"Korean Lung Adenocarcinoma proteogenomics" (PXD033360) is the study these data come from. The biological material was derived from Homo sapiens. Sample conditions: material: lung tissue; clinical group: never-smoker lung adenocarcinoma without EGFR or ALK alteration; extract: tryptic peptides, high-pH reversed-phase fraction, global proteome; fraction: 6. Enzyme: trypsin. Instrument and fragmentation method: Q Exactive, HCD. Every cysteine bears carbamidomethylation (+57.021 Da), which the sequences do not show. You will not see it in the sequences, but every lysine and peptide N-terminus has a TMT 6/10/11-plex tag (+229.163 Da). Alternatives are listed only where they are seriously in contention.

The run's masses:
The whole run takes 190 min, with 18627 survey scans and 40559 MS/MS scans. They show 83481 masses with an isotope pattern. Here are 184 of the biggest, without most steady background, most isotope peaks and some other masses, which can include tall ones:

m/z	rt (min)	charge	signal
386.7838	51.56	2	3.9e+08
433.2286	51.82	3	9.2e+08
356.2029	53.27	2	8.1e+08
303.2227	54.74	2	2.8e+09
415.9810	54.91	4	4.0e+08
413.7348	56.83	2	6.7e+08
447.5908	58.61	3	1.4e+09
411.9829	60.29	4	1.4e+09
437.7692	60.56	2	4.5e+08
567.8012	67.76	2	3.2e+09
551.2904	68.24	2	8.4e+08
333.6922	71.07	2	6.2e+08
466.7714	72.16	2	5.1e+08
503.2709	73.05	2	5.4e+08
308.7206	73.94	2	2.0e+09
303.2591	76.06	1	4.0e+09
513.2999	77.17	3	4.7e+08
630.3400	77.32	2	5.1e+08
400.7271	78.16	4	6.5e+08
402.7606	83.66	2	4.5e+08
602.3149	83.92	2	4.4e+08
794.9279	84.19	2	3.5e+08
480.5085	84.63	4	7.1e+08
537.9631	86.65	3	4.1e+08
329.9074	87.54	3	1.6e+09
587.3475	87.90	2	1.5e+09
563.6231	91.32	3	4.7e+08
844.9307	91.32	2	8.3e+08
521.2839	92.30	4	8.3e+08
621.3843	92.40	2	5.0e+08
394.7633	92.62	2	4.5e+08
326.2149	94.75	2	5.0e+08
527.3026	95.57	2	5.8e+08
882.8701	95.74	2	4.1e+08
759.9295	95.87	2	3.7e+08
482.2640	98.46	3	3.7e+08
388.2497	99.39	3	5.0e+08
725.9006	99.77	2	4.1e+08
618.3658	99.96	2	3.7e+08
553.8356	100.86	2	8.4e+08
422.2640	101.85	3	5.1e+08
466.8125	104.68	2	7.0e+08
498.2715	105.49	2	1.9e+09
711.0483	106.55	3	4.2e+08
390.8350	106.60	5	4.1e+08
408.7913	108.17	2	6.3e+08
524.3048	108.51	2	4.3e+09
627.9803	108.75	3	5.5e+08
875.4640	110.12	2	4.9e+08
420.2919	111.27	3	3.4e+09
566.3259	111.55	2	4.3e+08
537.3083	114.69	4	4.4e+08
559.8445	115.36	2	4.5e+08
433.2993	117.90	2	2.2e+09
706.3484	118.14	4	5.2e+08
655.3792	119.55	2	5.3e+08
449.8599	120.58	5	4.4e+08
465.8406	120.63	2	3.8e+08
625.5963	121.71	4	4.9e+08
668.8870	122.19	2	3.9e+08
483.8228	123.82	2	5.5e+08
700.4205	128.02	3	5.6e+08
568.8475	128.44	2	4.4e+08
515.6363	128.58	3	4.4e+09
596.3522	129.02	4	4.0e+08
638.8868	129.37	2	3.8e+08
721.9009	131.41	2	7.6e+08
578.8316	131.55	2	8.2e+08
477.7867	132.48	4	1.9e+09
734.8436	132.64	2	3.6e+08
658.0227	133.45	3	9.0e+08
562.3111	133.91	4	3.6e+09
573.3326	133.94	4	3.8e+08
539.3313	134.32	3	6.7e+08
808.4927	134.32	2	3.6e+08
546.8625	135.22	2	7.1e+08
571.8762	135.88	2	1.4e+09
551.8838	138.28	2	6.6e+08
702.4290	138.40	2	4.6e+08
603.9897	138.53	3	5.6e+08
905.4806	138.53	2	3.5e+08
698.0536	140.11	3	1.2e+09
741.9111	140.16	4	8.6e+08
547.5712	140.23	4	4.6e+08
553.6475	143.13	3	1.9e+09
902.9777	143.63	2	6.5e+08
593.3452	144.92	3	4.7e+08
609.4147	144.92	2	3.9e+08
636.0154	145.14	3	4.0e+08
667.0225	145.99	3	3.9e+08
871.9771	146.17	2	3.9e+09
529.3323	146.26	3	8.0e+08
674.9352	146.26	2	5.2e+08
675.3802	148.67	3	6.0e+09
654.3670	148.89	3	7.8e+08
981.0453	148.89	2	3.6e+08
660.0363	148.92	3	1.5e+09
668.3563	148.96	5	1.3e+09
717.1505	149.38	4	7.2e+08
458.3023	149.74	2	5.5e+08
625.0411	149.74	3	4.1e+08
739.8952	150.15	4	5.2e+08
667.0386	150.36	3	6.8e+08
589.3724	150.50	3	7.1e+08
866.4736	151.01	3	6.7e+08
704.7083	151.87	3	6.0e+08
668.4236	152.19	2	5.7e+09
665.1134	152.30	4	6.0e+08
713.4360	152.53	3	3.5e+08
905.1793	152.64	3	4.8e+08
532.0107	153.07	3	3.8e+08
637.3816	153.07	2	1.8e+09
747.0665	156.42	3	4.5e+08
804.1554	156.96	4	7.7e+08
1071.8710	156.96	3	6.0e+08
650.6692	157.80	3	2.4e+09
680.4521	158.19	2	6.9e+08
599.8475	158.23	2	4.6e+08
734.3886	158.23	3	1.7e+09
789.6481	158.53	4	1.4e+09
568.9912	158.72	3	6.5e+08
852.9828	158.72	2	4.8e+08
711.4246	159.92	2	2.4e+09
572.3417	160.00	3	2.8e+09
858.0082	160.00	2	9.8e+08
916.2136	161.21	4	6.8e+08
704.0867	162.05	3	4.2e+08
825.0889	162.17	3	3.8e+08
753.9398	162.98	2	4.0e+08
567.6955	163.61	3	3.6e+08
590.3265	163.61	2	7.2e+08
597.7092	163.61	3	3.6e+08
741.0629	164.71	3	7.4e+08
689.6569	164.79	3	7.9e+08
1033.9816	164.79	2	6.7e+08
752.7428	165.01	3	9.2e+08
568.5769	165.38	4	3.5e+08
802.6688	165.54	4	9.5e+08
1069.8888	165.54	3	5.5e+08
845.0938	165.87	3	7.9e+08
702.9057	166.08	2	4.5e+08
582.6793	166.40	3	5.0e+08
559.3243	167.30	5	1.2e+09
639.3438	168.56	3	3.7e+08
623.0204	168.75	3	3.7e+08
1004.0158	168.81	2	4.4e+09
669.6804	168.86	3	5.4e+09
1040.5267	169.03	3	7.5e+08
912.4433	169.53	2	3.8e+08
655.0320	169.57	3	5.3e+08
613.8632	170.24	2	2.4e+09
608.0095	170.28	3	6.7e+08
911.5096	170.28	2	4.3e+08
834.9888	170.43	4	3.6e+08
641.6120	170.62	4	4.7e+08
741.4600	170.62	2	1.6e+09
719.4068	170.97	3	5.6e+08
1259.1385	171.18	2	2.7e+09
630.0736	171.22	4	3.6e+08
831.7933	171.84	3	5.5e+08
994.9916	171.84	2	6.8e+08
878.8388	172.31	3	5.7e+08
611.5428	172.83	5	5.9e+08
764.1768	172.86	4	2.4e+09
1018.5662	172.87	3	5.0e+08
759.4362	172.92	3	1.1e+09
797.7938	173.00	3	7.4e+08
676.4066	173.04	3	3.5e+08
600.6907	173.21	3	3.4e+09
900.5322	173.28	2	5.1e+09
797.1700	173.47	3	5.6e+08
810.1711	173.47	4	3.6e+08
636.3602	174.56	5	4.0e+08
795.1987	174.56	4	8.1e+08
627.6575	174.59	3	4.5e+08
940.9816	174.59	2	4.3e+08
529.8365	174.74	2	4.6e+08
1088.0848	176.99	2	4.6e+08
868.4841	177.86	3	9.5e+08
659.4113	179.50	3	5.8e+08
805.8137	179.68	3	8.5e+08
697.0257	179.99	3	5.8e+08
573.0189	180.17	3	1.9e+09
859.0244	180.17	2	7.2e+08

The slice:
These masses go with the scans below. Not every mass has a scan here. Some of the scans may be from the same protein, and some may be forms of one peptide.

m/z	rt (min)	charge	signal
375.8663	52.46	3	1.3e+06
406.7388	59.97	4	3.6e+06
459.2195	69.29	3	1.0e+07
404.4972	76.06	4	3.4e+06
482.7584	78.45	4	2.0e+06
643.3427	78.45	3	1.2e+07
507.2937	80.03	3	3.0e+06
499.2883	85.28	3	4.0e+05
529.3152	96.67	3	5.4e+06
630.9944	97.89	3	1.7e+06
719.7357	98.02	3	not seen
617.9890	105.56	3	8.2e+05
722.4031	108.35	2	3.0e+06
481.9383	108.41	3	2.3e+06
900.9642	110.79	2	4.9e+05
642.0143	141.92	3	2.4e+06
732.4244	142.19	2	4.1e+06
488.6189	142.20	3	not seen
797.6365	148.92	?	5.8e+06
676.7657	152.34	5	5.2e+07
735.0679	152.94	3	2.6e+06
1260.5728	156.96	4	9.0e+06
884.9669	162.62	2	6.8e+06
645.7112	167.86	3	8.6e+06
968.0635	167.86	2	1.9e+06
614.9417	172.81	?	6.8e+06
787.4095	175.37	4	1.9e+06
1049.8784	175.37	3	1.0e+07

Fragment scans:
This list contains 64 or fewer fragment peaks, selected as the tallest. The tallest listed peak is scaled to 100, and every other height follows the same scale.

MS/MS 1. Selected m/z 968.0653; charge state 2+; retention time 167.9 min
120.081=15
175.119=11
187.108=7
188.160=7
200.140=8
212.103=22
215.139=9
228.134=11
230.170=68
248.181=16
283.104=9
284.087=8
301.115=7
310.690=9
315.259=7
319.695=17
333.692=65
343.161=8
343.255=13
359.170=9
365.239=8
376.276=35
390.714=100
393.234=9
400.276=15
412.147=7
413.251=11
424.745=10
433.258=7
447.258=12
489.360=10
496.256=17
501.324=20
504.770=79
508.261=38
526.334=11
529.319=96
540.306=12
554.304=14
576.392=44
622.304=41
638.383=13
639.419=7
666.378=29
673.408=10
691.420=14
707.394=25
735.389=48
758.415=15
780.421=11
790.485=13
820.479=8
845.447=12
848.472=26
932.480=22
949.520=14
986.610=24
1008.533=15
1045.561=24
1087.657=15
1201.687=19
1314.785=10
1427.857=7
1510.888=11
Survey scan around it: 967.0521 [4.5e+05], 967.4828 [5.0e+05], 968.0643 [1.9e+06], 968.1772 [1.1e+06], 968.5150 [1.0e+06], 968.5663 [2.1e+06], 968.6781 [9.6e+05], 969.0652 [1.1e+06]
Interpreted peaks: cleaved tag 230.17; int. DNL 343.16; a1 365.24; y1 376.28; b1 393.23; y2 489.36; b2 508.26; y3 576.39; b3 622.30; y4-H2O 673.41; y4 691.42; a4 707.39; b4 735.39; y5 790.49; a5 820.48; b5 848.47; b6 949.52; y7 986.61; y8 1087.66; y11 1427.86
Proposed sequence: YDNLITPVVDSLK - 0.99
From: THO complex subunit 2 (THOC2, Q8NI27)

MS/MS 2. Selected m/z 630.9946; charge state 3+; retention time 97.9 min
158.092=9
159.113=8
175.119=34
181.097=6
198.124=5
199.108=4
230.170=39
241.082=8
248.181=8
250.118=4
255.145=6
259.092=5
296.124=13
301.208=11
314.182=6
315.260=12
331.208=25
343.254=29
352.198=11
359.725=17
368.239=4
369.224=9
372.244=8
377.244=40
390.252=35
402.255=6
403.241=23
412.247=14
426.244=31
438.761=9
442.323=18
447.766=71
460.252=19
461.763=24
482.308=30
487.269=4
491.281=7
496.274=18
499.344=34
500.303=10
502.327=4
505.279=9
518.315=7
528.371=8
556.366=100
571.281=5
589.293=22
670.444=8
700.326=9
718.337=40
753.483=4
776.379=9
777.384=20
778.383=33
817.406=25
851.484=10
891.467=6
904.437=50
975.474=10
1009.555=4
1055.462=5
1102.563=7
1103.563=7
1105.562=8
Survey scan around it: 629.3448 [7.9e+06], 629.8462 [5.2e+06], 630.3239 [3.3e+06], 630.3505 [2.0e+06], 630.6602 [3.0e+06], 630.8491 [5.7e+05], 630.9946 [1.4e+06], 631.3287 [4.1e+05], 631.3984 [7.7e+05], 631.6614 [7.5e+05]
Interpreted peaks: y1-NH3 158.09; y1 175.12; cleaved tag 230.17; int. EE-H2O 241.08; int. EE 259.09; y3-NH3 314.18; a1 315.26; y3 331.21; b1 343.25; b2 442.32; y4 460.25; b3 499.34; a4 528.37; b4 556.37; y5-H2O 571.28; y5 589.29; y6-H2O 700.33; y6 718.34; y7 817.41; b7-CH4SO 851.48; y8 904.44; y9 975.47; b9-CH4SO 1009.56
Proposed sequence: LVGGPM(+15.99)DASVEEEGVR as its M+1 isotope - 0.80; else LVGGP(+15.99)MDASVEEEGVR as its M+1 isotope - 0.10
Positional isomers that this scan does not fully resolve.
From: Cystatin-C (CST3, P01034)

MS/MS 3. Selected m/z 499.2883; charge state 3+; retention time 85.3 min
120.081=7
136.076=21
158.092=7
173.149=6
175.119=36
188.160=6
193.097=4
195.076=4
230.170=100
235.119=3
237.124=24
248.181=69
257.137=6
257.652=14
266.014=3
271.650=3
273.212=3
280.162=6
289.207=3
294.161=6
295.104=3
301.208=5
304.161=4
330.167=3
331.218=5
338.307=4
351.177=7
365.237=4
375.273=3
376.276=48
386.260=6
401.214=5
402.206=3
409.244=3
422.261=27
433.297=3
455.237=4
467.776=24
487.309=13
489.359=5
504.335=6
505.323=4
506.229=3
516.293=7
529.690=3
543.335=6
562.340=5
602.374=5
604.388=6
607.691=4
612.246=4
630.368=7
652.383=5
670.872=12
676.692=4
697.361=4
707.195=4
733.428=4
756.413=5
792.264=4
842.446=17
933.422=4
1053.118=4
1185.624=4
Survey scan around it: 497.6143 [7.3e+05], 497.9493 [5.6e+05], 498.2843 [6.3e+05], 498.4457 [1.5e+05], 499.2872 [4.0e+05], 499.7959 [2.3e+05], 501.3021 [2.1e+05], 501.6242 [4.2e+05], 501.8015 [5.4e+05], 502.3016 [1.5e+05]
Interpreted peaks: no ion series assigned
Proposed sequence: unidentified

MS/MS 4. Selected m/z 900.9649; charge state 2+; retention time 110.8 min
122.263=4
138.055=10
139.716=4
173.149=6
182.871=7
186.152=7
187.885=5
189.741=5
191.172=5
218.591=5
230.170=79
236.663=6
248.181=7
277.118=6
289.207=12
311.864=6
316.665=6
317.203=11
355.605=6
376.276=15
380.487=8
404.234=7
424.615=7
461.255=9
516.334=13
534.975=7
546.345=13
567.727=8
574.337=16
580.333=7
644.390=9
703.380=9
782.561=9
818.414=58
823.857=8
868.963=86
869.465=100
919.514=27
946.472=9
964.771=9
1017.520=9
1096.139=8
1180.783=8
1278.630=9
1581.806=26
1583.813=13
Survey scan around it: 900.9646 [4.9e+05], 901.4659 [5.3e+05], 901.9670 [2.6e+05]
Interpreted peaks: cleaved tag 230.17; a1 289.21; b1 317.20; y1 376.28; b2 404.23; b3 461.26; y3-CH4SO 516.33; a4 546.35; b4 574.34; y3 580.33; y4-CH4SO 644.39; b5 703.38; b6 818.41; parent-CH4SO++ 868.96; parent-CH4SO++ isotope 869.47; y7-CH4SO 919.51; b8 946.47; b11 1278.63
Proposed sequence: SSGIEN(+0.98)GAFQGM(+15.99)K - 0.99
From: Decorin (DCN, P07585)

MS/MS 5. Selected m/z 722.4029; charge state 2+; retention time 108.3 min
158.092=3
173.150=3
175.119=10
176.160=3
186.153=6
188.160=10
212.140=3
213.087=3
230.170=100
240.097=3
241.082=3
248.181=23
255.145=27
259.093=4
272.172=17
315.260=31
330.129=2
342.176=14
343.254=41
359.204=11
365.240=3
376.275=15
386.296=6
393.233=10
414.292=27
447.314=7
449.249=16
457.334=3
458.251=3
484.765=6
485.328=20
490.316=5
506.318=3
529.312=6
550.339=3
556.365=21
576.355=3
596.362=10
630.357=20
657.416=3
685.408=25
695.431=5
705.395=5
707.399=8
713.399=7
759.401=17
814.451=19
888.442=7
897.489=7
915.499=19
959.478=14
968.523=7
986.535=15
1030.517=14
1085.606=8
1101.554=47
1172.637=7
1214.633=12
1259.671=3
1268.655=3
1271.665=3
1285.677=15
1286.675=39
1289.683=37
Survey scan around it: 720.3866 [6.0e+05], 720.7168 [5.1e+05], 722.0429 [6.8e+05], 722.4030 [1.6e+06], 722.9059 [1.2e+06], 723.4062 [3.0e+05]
Interpreted peaks: y1-NH3 158.09; y1 175.12; cleaved tag 230.17; int. EE-H2O 241.08; y2-NH3 255.15; int. EE 259.09; y2 272.17; a1 315.26; int. AEE 330.13; y3-NH3 342.18; b1 343.25; y3 359.20; a2 386.30; b2 414.29; a3 457.33; b3 485.33; y5 529.31; b4 556.37; y6 630.36; a5 657.42; b5 685.41; parent-H2O++ 713.40; y7 759.40; b6 814.45; y8 888.44; b7-H2O 897.49; b7 915.50; y9 959.48; b8-H2O 968.52; b8 986.54; y10 1030.52; b9 1085.61; y11 1101.55; b10 1172.64
Proposed sequence: LAAAEETAVSPR - 0.99
From: Protein PAXX (PAXX, Q9BUH6)

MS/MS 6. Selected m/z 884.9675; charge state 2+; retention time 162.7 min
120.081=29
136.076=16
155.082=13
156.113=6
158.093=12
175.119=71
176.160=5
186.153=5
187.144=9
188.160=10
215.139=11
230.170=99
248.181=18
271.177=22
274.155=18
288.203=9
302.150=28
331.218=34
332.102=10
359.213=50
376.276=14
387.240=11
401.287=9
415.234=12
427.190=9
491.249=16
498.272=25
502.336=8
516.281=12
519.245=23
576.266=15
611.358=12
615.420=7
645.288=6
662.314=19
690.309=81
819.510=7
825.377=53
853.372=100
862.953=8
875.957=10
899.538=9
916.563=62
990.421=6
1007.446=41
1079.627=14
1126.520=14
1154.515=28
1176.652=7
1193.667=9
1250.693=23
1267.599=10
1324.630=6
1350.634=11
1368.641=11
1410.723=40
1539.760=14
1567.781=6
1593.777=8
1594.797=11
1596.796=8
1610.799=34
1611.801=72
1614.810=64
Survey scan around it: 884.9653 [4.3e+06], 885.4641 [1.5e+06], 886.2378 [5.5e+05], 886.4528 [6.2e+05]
Interpreted peaks: Imm-F 120.08; Imm-Y 136.08; int. PG 155.08; y1-NH3 158.09; y1 175.12; int. LT-CO 187.14; int. LT 215.14; cleaved tag 230.17; y2-NH3 271.18; y2 288.20; int. PGF 302.15; a1 331.22; int. CGN 332.10; b1 359.21; y3 401.29; int. PGFL 415.23; a2 491.25; y4 502.34; int. PGFLT 516.28; b2 519.25; b3 576.27; y5 615.42; a4 662.31; b4 690.31; y7 819.51; a5 825.38; b5 853.37; parent-H2O++ 875.96; y8-NH3 899.54; y8 916.56; b7-NH3 990.42; b7 1007.45; y9 1079.63; a8 1126.52; b8 1154.52; y10-NH3 1176.65; y10 1193.67; y11 1250.69; b9 1267.60; b10-H2O 1350.63; b10 1368.64; y12 1410.72
Proposed sequence: ECGNYPGFLTILR - 0.99
From: THO complex subunit 2 (THOC2, Q8NI27)

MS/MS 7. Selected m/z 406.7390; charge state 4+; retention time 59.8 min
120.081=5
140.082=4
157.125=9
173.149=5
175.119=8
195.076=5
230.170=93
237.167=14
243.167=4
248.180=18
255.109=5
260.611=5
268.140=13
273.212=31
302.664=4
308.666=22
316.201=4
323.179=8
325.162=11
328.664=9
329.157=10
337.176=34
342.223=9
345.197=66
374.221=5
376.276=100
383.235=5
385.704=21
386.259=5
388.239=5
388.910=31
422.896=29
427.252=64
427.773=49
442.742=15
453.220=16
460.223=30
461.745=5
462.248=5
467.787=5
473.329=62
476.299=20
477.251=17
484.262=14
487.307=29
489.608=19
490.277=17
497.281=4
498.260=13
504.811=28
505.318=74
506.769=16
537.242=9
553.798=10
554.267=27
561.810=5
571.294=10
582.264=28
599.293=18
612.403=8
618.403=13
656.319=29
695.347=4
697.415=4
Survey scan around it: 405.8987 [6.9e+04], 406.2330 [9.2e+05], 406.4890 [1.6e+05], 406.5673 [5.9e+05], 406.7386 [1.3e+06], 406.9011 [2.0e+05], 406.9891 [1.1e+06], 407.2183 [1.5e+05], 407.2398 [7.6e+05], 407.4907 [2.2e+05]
Interpreted peaks: cleaved tag 230.17; y2++ 237.17; b3++ 308.67; b4-NH3++ 328.66; int. DRG 329.16; b4++ 337.18; b1 345.20; y1 376.28; b5++ 385.70; y8+++ 388.91; y9+++ 427.25; y5++ 427.77; b2 460.22; y6-NH3++ 467.79; y2 473.33; y6++ 476.30; b7++ 498.26; y7++ 504.81; b3-NH3 599.29; y3-NH3 612.40; b4-NH3 656.32
Proposed sequence: DDRGPPQRPK - 0.99
From: Eukaryotic translation initiation factor 4B (EIF4B, P23588)

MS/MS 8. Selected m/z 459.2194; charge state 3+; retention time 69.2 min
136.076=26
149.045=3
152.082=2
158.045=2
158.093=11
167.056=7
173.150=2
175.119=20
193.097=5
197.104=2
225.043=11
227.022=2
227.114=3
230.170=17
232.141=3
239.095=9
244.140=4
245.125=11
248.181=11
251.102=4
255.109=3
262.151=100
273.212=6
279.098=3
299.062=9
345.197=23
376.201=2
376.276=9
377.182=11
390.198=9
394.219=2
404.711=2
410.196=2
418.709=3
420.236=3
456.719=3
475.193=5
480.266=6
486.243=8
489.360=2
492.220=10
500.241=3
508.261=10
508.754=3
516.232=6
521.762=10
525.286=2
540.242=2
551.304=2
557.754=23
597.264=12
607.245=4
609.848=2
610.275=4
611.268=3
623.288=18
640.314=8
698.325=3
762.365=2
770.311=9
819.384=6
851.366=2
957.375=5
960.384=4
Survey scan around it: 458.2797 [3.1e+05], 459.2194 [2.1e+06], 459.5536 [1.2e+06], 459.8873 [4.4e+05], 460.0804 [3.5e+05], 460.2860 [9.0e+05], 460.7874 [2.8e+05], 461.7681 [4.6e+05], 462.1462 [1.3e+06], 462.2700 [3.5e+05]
Interpreted peaks: Imm-Y 136.08; y1-NH3 158.09; y1 175.12; cleaved tag 230.17; y2-H2O 244.14; y2-NH3 245.13; int. YD-CO 251.10; y2 262.15; int. YD 279.10; b1 345.20; y3 377.18; b4++ 390.20; b5-NH3++ 410.20; b5++ 418.71; a2 480.27; int. YDRG 492.22; b6++ 500.24; b2 508.26; y8++ 516.23; y4 540.24; b7++ 557.75; y5 597.26; b3 623.29; b4-NH3 762.37; b5-NH3 819.38; y7-NH3 851.37
Proposed sequence: DYDRGYDSR - 0.99
From: Eukaryotic translation initiation factor 4B (EIF4B, P23588)

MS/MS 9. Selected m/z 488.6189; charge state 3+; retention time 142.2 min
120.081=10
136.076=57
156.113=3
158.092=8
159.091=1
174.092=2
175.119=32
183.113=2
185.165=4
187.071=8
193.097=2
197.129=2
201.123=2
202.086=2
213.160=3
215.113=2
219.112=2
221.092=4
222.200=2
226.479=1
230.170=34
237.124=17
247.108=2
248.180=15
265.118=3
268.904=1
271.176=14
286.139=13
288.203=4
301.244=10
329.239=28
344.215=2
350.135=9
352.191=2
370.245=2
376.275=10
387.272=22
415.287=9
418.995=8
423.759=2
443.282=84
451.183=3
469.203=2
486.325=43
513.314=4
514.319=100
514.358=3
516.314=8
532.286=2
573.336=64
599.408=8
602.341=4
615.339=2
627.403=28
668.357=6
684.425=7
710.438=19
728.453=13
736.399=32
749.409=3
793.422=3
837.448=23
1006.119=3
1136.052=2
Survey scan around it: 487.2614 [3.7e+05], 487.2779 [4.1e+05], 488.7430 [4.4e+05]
Interpreted peaks: Imm-Y 136.08; y1-NH3 158.09; y1 175.12; int. VL-CO 185.17; int. GE 187.07; int. YG-CO 193.10; int. VL 213.16; int. YG 221.09; cleaved tag 230.17; int. TY-CO 237.12; int. TY-H2O 247.11; int. TY 265.12; y2-NH3 271.18; int. GEV 286.14; y2 288.20; a1 301.24; b1 329.24; int. YGE 350.14; y3-NH3 370.25; y3 387.27; a2 415.29; b2 443.28; int. TYGE 451.18; a3 486.33; b3 514.32; y4 516.31; y5 573.34; a4 599.41; b4 627.40; b5-H2O 710.44; b5 728.45; y6 736.40; y7 837.45
Proposed sequence: VNALTYGEVLR - 0.99
From: Engulfment and cell motility protein 3 (ELMO3, Q96BJ8)

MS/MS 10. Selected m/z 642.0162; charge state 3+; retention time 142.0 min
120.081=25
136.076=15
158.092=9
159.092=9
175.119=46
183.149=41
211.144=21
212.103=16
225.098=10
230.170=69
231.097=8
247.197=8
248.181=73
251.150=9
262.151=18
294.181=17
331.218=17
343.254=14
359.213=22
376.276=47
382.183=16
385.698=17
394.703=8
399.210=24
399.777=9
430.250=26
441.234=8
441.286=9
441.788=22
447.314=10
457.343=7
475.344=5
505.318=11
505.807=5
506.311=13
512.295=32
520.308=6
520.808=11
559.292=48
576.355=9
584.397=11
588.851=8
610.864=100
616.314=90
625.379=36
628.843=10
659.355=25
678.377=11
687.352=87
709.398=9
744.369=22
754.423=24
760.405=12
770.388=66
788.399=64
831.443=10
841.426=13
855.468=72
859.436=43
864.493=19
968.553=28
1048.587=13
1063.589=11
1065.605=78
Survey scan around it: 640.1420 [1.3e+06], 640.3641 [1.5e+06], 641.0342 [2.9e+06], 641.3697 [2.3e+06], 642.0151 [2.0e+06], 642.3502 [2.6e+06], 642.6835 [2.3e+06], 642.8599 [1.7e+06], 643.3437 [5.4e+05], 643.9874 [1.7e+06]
Interpreted peaks: y1-NH3 158.09; y1 175.12; int. PL-CO 183.15; int. PL 211.14; int. HS 225.10; cleaved tag 230.17; int. TE 231.10; int. LH 251.15; y2 262.15; a1 331.22; b1 359.21; y3-NH3 382.18; y3 399.21; b2 430.25; int. PLTE 441.23; y4 512.30; b3 559.29; b4 616.31; y5 625.38; a5 659.36; b5 687.35; y6 754.42; a6 760.41; b6-H2O 770.39; b6 788.40; a7 831.44; b7-H2O 841.43; y7 855.47; b7 859.44; y8 968.55; y9-NH3 1048.59; y9 1065.61
Proposed sequence: EAEGATAPLTELLHSR - 0.99
From: Catenin beta-1 (CTNNB1, P35222)

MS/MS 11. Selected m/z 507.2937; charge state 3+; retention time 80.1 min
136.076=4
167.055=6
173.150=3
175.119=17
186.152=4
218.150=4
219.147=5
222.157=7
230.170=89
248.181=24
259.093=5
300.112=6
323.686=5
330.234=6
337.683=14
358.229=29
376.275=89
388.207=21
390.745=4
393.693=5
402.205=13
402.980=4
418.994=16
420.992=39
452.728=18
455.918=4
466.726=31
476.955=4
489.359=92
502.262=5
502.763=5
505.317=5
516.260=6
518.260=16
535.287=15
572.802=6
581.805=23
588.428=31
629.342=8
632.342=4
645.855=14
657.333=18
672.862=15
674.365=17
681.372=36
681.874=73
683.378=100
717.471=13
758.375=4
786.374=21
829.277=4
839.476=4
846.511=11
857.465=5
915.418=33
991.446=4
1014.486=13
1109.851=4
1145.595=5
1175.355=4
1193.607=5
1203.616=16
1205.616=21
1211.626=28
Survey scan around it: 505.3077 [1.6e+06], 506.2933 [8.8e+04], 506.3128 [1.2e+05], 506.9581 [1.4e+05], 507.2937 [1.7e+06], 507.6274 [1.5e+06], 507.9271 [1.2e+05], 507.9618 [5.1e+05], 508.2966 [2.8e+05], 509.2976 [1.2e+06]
Interpreted peaks: cleaved tag 230.17; a1 330.23; b3++ 337.68; b1 358.23; y1 376.28; b4-NH3++ 393.69; b4++ 402.21; b5++ 466.73; y2 489.36; b6++ 516.26; b2 518.26; b7++ 572.80; y3 588.43; b3-NH3 657.33; b3 674.37; y4 717.47; b4-NH3 786.37; y5 846.51; b5-NH3 915.42; b6-NH3 1014.49
Proposed sequence: QCREEVLK - 0.99
From: Protein argonaute-1 (AGO1, Q9UL18)

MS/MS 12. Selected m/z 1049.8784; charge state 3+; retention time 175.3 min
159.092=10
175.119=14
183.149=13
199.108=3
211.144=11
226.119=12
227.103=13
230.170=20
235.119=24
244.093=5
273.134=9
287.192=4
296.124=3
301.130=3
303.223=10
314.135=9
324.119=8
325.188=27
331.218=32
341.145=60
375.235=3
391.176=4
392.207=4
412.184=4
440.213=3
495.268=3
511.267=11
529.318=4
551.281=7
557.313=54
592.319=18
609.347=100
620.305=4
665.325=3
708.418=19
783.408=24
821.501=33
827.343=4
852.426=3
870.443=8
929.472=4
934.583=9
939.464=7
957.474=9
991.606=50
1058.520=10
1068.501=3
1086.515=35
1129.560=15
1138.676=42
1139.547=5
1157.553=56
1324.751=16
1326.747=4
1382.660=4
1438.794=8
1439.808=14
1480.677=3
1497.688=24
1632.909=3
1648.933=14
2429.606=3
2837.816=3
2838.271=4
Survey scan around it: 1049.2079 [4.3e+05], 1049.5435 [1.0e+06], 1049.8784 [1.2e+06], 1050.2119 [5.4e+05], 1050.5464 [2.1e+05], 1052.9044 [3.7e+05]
Interpreted peaks: Imm-W 159.09; y1 175.12; int. PL-CO 183.15; int. PE-CO 199.11; int. PL 211.14; int. PQ 226.12; int. PE 227.10; cleaved tag 230.17; int. PH 235.12; int. QD 244.09; int. NW-CO 273.13; int. PES-H2O 296.12; int. NW 301.13; a1 303.22; int. PES 314.14; int. PLN 325.19; b1 331.22; int. PQD 341.15; y3 375.24; int. WFG 391.18; int. APQD 412.18; int. DPLN 440.21; y4-NH3 495.27; int. PLNW 511.27; a3 529.32; int. PQDPL 551.28; b3 557.31; y5-NH3 592.32; y5 609.35; int. PQDPLN 665.33; y6 708.42; b5 783.41; y7 821.50; b6-H2O 852.43; b6 870.44; a7 929.47; y8 934.58; b7-H2O 939.46; b7 957.47; y9 991.61; a8 1058.52; b8-H2O 1068.50; b8 1086.52; a9 1129.56; y10 1138.68; b9-H2O 1139.55; b9 1157.55; y11 1324.75; b11 1382.66; y12 1438.79; y12 isotope 1439.81; b12-NH3 1480.68; b12 1497.69; y14 1648.93
Proposed sequence: TPEPESSEAPQDPLNWFGILVPHSLR as its M+2 isotope - 0.99
From: Vacuolar ATPase assembly protein VMA22 (VMA22, Q96NT0)

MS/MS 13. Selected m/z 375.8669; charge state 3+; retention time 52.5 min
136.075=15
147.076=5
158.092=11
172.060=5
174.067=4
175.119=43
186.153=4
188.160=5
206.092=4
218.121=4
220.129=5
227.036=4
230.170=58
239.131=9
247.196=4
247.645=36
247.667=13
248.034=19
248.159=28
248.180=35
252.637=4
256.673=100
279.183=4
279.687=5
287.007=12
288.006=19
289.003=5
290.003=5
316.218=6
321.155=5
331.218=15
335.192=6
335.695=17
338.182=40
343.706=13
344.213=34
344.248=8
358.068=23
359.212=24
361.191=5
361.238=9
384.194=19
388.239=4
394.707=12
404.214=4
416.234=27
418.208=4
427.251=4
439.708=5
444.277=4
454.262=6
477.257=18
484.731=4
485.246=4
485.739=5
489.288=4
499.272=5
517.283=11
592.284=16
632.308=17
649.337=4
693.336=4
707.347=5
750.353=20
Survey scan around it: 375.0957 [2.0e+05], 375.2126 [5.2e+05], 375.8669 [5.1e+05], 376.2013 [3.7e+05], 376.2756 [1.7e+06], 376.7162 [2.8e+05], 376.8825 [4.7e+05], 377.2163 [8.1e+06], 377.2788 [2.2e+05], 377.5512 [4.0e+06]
Interpreted peaks: Imm-Y 136.08; y1-NH3 158.09; y1 175.12; cleaved tag 230.17; y3-NH3++ 239.13; y3++ 247.65; y2-NH3 321.16; a1 331.22; y2 338.18; b1 359.21; y6++ 384.19; a2 388.24; b5++ 394.71; b2 416.23; y3-NH3 477.26; a3 489.29; b3-H2O 499.27; b3 517.28; y4-NH3 592.28; b4 632.31; y5-NH3 693.34; y6-NH3 750.35
Proposed sequence: EGTDRYR - 0.99
From: Immunoglobulin superfamily member 8 (IGSF8, Q969P0)

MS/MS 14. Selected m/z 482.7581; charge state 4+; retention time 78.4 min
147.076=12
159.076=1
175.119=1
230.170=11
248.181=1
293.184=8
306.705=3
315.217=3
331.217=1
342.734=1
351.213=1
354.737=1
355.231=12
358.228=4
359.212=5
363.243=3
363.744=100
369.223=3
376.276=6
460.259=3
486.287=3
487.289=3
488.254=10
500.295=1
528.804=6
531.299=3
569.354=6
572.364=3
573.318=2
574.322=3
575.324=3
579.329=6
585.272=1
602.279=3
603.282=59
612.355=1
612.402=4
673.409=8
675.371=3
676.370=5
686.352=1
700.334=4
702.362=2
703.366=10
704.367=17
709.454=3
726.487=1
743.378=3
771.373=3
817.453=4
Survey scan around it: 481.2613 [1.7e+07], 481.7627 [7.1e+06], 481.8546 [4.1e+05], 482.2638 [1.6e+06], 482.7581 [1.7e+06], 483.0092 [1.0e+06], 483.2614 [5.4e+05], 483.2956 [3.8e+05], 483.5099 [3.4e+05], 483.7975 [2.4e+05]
Interpreted peaks: int. TG 159.08; cleaved tag 230.17; y3-NH3++ 306.71; y3++ 315.22; a1 331.22; int. PPR 351.21; y4-NH3++ 355.23; b1 359.21; y4++ 363.74; y1 376.28; a2 460.26; b2 488.25; y7++ 500.30; y8++ 528.80; y9++ 579.33; b3-H2O 585.27; b3 603.28; y3-NH3 612.40; b4 700.33; y4-NH3 709.45; y4 726.49; a5 743.38; b5 771.37
Proposed sequence: EEDPATGTGDPPRK - 0.99
From: Ubiquitin carboxyl-terminal hydrolase 5 (USP5, P45974)

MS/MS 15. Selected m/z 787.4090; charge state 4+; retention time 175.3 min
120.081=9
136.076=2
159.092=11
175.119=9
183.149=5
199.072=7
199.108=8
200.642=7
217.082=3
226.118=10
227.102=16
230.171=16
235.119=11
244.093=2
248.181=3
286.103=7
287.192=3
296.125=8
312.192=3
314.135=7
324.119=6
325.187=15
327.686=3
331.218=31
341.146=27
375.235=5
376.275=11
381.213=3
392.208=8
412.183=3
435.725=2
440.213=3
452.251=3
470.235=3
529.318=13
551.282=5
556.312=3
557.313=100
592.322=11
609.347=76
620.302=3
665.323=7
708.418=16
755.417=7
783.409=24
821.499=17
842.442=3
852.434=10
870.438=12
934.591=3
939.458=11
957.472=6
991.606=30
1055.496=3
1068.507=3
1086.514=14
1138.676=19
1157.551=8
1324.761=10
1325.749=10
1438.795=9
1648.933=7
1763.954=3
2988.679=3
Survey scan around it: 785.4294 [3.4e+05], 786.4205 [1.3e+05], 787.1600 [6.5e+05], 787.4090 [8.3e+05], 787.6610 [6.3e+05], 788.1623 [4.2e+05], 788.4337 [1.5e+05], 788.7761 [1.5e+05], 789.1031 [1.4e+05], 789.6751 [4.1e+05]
Interpreted peaks: Imm-F 120.08; Imm-W 159.09; y1 175.12; int. ES-H2O 199.07; int. PE-CO 199.11; int. ES 217.08; int. PQ 226.12; int. PE 227.10; cleaved tag 230.17; int. PH 235.12; int. QD 244.09; int. PES-H2O 296.13; int. PES 314.14; int. PLN 325.19; b1 331.22; int. PQD 341.15; y3 375.24; int. APQD 412.18; int. DPLN 440.21; a3 529.32; int. PQDPL 551.28; b3 557.31; y5-NH3 592.32; y5 609.35; int. PQDPLN 665.32; y6 708.42; a5 755.42; b5 783.41; y7 821.50; a6 842.44; b6-H2O 852.43; b6 870.44; y8 934.59; b7-H2O 939.46; b7 957.47; y9 991.61; b8-H2O 1068.51; b8 1086.51; y10 1138.68; b9 1157.55; y11 1324.76; y12 1438.80; y14 1648.93; y15 1763.95
Proposed sequence: TPEPESSEAPQDPLNWFGILVPHSLR as its M+1 isotope - 0.98
From: Vacuolar ATPase assembly protein VMA22 (VMA22, Q96NT0)

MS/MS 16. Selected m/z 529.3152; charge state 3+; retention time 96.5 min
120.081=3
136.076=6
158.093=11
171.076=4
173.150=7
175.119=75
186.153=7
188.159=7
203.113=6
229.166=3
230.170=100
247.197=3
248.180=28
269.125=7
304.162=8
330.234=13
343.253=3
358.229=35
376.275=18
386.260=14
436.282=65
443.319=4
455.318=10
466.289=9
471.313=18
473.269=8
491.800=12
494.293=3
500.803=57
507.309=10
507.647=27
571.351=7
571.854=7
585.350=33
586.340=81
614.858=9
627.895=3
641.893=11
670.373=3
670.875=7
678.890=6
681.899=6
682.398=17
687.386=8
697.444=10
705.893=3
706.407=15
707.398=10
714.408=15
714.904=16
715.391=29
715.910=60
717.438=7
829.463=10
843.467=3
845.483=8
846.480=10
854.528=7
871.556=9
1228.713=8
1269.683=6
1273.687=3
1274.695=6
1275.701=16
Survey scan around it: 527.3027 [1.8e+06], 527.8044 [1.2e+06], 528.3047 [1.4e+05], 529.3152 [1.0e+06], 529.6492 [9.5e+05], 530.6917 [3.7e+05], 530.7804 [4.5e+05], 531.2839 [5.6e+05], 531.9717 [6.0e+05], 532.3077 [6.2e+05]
Interpreted peaks: y1-NH3 158.09; y1 175.12; cleaved tag 230.17; y2 304.16; a1 330.23; b1 358.23; y5++ 436.28; a2 443.32; int. PK 455.32; b2 471.31; y6-H2O++ 491.80; y6++ 500.80; b6++ 585.35; b3 586.34; y8++ 614.86; b7++ 641.89; int. EPKL 697.44; b8++ 706.41; y5-NH3 854.53; y5 871.56; y8 1228.71
Proposed sequence: QLDEPKLER - 0.99
From: Eukaryotic translation initiation factor 4B (EIF4B, P23588)

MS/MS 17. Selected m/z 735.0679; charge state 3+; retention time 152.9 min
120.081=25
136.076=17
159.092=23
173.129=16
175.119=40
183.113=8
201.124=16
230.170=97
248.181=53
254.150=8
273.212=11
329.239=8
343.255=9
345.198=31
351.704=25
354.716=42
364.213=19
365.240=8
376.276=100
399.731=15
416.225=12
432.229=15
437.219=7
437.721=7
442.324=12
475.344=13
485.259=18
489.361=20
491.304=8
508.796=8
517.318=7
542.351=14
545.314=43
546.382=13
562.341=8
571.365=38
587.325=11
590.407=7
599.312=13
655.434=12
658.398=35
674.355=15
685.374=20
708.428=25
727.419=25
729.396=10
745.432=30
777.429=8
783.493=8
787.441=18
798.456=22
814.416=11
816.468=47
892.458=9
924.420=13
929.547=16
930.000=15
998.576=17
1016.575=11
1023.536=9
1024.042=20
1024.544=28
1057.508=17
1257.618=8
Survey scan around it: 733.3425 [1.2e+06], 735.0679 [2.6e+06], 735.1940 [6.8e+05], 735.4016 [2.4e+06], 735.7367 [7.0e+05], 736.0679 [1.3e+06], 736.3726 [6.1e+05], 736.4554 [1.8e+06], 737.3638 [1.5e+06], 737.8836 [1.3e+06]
Interpreted peaks: y1 175.12; cleaved tag 230.17; b1 345.20; y6++ 351.70; y7++ 416.23; b2 432.23; y4-NH3 485.26; a3 517.32; b3 545.31; b4 658.40; y6-NH3 685.37; b5-H2O 727.42; parent-NH3+++ 729.40; b5 745.43; b6-H2O 798.46; y7-NH3 814.42; b6 816.47; b7 929.55; y17++ 930.00; b8-H2O 998.58; b8 1016.58; y9-NH3 1057.51; y11-NH3 1257.62
Proposed sequence: DSLLSALSLNEESLGNRR - 0.99
From: Eukaryotic translation initiation factor 4B (EIF4B, P23588)

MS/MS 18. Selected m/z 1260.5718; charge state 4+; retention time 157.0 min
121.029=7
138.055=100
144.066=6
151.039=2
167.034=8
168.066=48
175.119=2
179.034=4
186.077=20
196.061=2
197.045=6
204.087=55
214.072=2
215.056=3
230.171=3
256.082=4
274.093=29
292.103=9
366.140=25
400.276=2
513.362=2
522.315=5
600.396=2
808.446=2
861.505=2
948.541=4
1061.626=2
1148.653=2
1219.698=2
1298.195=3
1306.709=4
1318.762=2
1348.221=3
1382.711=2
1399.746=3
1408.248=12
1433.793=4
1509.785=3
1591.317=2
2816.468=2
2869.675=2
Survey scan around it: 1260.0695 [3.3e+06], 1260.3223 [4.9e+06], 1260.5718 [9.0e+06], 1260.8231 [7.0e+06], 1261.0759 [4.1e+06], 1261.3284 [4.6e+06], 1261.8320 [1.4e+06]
Interpreted peaks: HexNAc fragment 138.06; HexNAc fragment 144.07; HexNAc-2H2O 168.07; y1 175.12; HexNAc-H2O 186.08; HexNAc 204.09; cleaved tag 230.17; HexHexNAc 366.14; b2 400.28; b3 513.36; y4 522.32; b4 600.40; y7 808.45; b6 861.51; b7 948.54; b8 1061.63; b9 1148.65; b10 1219.70; Y0++ 1306.71; b11 1318.76; Y1++ 1408.25; b12 1433.79; Y2++ 1509.79
Proposed sequence: LGLSFNSISAVDNGSLANTPHLR with an N-glycan of about 2426 Da, composition not settled, taking the precursor as the M+1 isotope peak - 0.90
From: Decorin (DCN, P07585)

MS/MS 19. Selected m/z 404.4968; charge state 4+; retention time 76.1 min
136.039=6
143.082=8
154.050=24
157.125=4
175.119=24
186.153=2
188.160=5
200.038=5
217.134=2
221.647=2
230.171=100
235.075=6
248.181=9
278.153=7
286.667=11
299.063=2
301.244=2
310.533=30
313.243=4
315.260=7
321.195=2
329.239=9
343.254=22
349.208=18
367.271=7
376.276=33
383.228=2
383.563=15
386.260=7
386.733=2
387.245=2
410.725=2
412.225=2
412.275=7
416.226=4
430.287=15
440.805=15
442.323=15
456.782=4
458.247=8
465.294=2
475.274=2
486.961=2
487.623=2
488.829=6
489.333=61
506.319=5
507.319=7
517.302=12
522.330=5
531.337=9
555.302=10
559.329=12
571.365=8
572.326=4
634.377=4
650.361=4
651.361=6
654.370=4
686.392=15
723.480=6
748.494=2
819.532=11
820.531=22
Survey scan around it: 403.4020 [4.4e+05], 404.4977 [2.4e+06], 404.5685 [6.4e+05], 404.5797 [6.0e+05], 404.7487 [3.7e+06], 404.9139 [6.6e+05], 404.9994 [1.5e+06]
Interpreted peaks: y1 175.12; cleaved tag 230.17; y5-NH3++ 278.15; y5++ 286.67; y6+++ 310.53; a1 315.26; b1 343.25; b2 442.32; y6-NH3++ 456.78; y4-NH3 458.25; y6++ 465.29; y4 475.27; b5++ 522.33; y5-NH3 555.30; b3 571.37; y5 572.33; b4 686.39
Proposed sequence: LVEDKPGSRR - 0.99
From: Serine/arginine-rich splicing factor 4 (SRSF4, Q08170)

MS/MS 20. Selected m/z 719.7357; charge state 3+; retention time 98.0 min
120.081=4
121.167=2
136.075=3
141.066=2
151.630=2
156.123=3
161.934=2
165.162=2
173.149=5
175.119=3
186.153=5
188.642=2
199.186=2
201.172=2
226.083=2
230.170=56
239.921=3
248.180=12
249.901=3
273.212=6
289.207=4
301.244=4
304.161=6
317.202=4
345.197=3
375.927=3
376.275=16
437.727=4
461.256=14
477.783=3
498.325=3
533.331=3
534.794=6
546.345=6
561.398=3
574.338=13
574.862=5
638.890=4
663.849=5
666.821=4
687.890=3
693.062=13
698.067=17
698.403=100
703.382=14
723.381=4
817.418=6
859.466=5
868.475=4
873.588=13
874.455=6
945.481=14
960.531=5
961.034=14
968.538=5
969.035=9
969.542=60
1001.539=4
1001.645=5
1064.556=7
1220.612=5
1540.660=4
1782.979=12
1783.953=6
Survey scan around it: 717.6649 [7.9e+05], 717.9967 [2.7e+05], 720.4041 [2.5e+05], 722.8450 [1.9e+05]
Relative to scan 4, this peptide measures about 356.27 Da heavier. Recurring here: that scan's b1, b3, b4, b5 and y1.
Interpreted peaks: Imm-F 120.08; y1++ 188.64; cleaved tag 230.17; a1 289.21; b1 317.20; y1 376.28; b3 461.26; y5++ 533.33; a4 546.35; b4 574.34; parent-CH4SO+++ 698.40; b5 703.38; b6 817.42; y12-H2O++ 868.48; y4-CH4SO 873.59; b7 874.46; b8 945.48; y5-CH4SO 1001.65; b10 1220.61
Proposed sequence: SSGIENGAFQGM(+15.99)KK - 0.99
From: Decorin (DCN, P07585)

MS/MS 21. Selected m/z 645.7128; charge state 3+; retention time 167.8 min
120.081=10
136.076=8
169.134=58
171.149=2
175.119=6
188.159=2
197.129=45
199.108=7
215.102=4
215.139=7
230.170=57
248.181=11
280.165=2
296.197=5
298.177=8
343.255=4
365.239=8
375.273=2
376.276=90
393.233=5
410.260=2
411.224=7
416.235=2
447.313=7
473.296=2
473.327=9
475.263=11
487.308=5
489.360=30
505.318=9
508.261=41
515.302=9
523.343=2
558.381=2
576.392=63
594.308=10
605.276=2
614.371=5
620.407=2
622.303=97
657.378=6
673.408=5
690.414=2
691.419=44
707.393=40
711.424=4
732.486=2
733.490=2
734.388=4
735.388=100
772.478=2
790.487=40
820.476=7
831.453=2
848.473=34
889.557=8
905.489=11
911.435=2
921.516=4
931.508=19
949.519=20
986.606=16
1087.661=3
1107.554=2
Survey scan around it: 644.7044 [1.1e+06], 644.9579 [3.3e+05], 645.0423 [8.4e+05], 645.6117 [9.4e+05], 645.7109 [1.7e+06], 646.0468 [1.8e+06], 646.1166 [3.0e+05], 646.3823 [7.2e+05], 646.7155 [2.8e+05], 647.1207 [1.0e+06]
The same neutral mass as scan 1, at another charge and at about the same time. Shared peaks include scan 1's b6, y1, y2, y3, y4, y5, y7 and y8.
Interpreted peaks: Imm-Y 136.08; int. PV-CO 169.13; int. PV 197.13; int. TP 199.11; int. VD 215.10; int. IT 215.14; cleaved tag 230.17; int. TPV-H2O 280.17; int. PVV 296.20; int. TPV 298.18; a1 365.24; y1 376.28; b1 393.23; int. PVVD 411.22; y2 489.36; b2 508.26; y3-H2O 558.38; y3 576.39; a3 594.31; b3-NH3 605.28; b3 622.30; y4-H2O 673.41; y4 691.42; a4 707.39; b4 735.39; y5-H2O 772.48; y5 790.49; a5 820.48; b5-NH3 831.45; b5 848.47; y6 889.56; b6-H2O 931.51; b6 949.52; y7 986.61; y8 1087.66
Proposed sequence: YDNLITPVVDSLK - 0.99
From: THO complex subunit 2 (THOC2, Q8NI27)

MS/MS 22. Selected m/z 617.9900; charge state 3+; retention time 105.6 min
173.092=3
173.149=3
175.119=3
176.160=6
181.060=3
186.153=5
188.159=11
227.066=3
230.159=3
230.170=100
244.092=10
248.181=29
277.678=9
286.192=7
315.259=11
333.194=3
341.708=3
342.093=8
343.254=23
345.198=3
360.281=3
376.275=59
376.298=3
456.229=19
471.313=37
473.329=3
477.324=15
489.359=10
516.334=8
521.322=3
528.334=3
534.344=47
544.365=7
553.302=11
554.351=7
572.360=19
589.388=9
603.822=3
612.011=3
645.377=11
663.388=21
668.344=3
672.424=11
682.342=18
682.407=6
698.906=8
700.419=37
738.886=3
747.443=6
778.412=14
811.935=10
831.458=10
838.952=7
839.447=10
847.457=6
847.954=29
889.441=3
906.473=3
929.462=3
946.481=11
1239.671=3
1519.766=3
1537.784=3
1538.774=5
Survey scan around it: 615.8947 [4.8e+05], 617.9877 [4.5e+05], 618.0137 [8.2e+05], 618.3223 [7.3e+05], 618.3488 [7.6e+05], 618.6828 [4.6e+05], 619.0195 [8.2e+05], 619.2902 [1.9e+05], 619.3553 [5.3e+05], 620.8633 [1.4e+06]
Interpreted peaks: y2-H2O++ 230.16; cleaved tag 230.17; int. DQ 244.09; a1 315.26; b1 343.25; y1 376.28; b2 471.31; y2 477.32; y3-H2O 516.33; y3 534.34; a3 544.37; b3-H2O 554.35; b3 572.36; y4-H2O 645.38; y4 663.39; a4 672.42; b4-H2O 682.41; b4 700.42; y5 778.41; b5 831.46; y6-NH3 889.44; y6 906.47; b6-NH3 929.46; b6 946.48
Proposed sequence: LQTQMDQDEGTK - 0.99
From: Conserved oligomeric Golgi complex subunit 3 (COG3, Q96JB2)

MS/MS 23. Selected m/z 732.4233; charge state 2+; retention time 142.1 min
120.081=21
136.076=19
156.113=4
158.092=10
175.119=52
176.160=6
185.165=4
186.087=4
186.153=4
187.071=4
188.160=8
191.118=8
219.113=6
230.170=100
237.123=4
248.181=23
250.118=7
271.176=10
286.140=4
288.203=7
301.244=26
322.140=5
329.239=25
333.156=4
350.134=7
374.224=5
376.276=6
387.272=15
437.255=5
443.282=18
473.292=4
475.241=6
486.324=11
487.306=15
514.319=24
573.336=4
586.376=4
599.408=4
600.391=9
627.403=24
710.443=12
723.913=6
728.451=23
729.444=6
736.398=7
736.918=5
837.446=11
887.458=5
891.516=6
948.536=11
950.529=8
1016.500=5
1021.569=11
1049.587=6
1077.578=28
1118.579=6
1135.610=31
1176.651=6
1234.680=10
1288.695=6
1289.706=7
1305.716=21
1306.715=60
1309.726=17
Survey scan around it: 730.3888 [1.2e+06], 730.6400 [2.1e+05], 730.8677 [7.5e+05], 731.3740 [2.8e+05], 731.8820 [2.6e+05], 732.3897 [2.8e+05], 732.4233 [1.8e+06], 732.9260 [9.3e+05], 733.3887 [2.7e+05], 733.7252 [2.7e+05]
Same neutral mass as scan 9, in a different charge state and at about the same time. Shared peaks include that scan's b4, b5, y1, y2, y3, y5, y6 and y7.
Interpreted peaks: Imm-Y 136.08; y1-NH3 158.09; y1 175.12; int. NA 186.09; int. GE 187.07; cleaved tag 230.17; y2-NH3 271.18; int. GEV 286.14; y2 288.20; a1 301.24; int. TYG 322.14; b1 329.24; int. YGE 350.13; y3 387.27; b2 443.28; a3 486.32; b3 514.32; y5 573.34; a4 599.41; b4 627.40; b5-H2O 710.44; parent-NH3++ 723.91; b5 728.45; y6 736.40; y7 837.45; b6 891.52; b7 948.54; y8 950.53; y9 1021.57; a8 1049.59; b8 1077.58; y10-NH3 1118.58; y10 1135.61; b9 1176.65
Proposed sequence: VNALTYGEVLR - 0.99
From: Engulfment and cell motility protein 3 (ELMO3, Q96BJ8)

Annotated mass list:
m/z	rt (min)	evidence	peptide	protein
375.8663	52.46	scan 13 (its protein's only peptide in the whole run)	EGTDRYR	IGSF8 (rests on one peptide)
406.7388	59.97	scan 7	DDRGPPQRPK	EIF4B
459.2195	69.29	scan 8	DYDRGYDSR	EIF4B
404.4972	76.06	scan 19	LVEDKPGSRR	SRSF4
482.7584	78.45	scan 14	EEDPATGTGDPPRK	USP5
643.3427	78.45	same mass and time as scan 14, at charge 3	EEDPATGTGDPPRK	USP5
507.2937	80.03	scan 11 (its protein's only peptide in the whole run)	QCREEVLK	AGO1 (rests on one peptide)
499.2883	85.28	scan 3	unassigned	-
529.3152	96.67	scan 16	QLDEPKLER	EIF4B
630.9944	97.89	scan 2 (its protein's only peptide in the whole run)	LVGGPM(+15.99)DASVEEEGVR as its M+1 isotope (site uncertain)	CST3 (rests on one peptide)
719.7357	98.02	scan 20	SSGIENGAFQGM(+15.99)KK	DCN
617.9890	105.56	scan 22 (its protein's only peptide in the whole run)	LQTQMDQDEGTK	COG3 (rests on one peptide)
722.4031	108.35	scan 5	LAAAEETAVSPR	PAXX
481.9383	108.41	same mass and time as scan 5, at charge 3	LAAAEETAVSPR	PAXX
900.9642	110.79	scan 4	SSGIEN(+0.98)GAFQGM(+15.99)K	DCN
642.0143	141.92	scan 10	EAEGATAPLTELLHSR	CTNNB1
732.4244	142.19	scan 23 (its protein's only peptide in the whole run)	VNALTYGEVLR	ELMO3 (rests on one peptide)
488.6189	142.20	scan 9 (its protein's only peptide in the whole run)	VNALTYGEVLR	ELMO3 (rests on one peptide)
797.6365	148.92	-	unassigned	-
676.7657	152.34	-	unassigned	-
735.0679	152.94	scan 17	DSLLSALSLNEESLGNRR	EIF4B
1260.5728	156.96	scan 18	LGLSFNSISAVDNGSLANTPHLR plus an N-glycan near 2426 Da; its composition is open, taking the precursor as the M+1 isotope peak	DCN
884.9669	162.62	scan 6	ECGNYPGFLTILR	THOC2
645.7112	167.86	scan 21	YDNLITPVVDSLK	THOC2
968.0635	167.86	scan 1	YDNLITPVVDSLK	THOC2
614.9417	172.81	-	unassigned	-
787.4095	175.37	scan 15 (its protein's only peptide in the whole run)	TPEPESSEAPQDPLNWFGILVPHSLR as its M+1 isotope	VMA22 (rests on one peptide)
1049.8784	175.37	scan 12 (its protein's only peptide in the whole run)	TPEPESSEAPQDPLNWFGILVPHSLR as its M+2 isotope	VMA22 (rests on one peptide)

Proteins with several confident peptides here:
- Scans 1, 6 and 21: 2 peptides of THO complex subunit 2 (THOC2, Q8NI27). These scans cover residues 590-602 and 1063-1075 of its 1593 residues.
- Scans 4, 18 and 20: 3 peptides of Decorin (DCN, P07585). These scans cover residues 188-201 and 250-272 of its 359 residues.
- Scans 7, 8, 16 and 17: 4 peptides of Eukaryotic translation initiation factor 4B (EIF4B, P23588). These scans cover residues 148-165, 265-273, 324-333 and 390-398 of its 611 residues.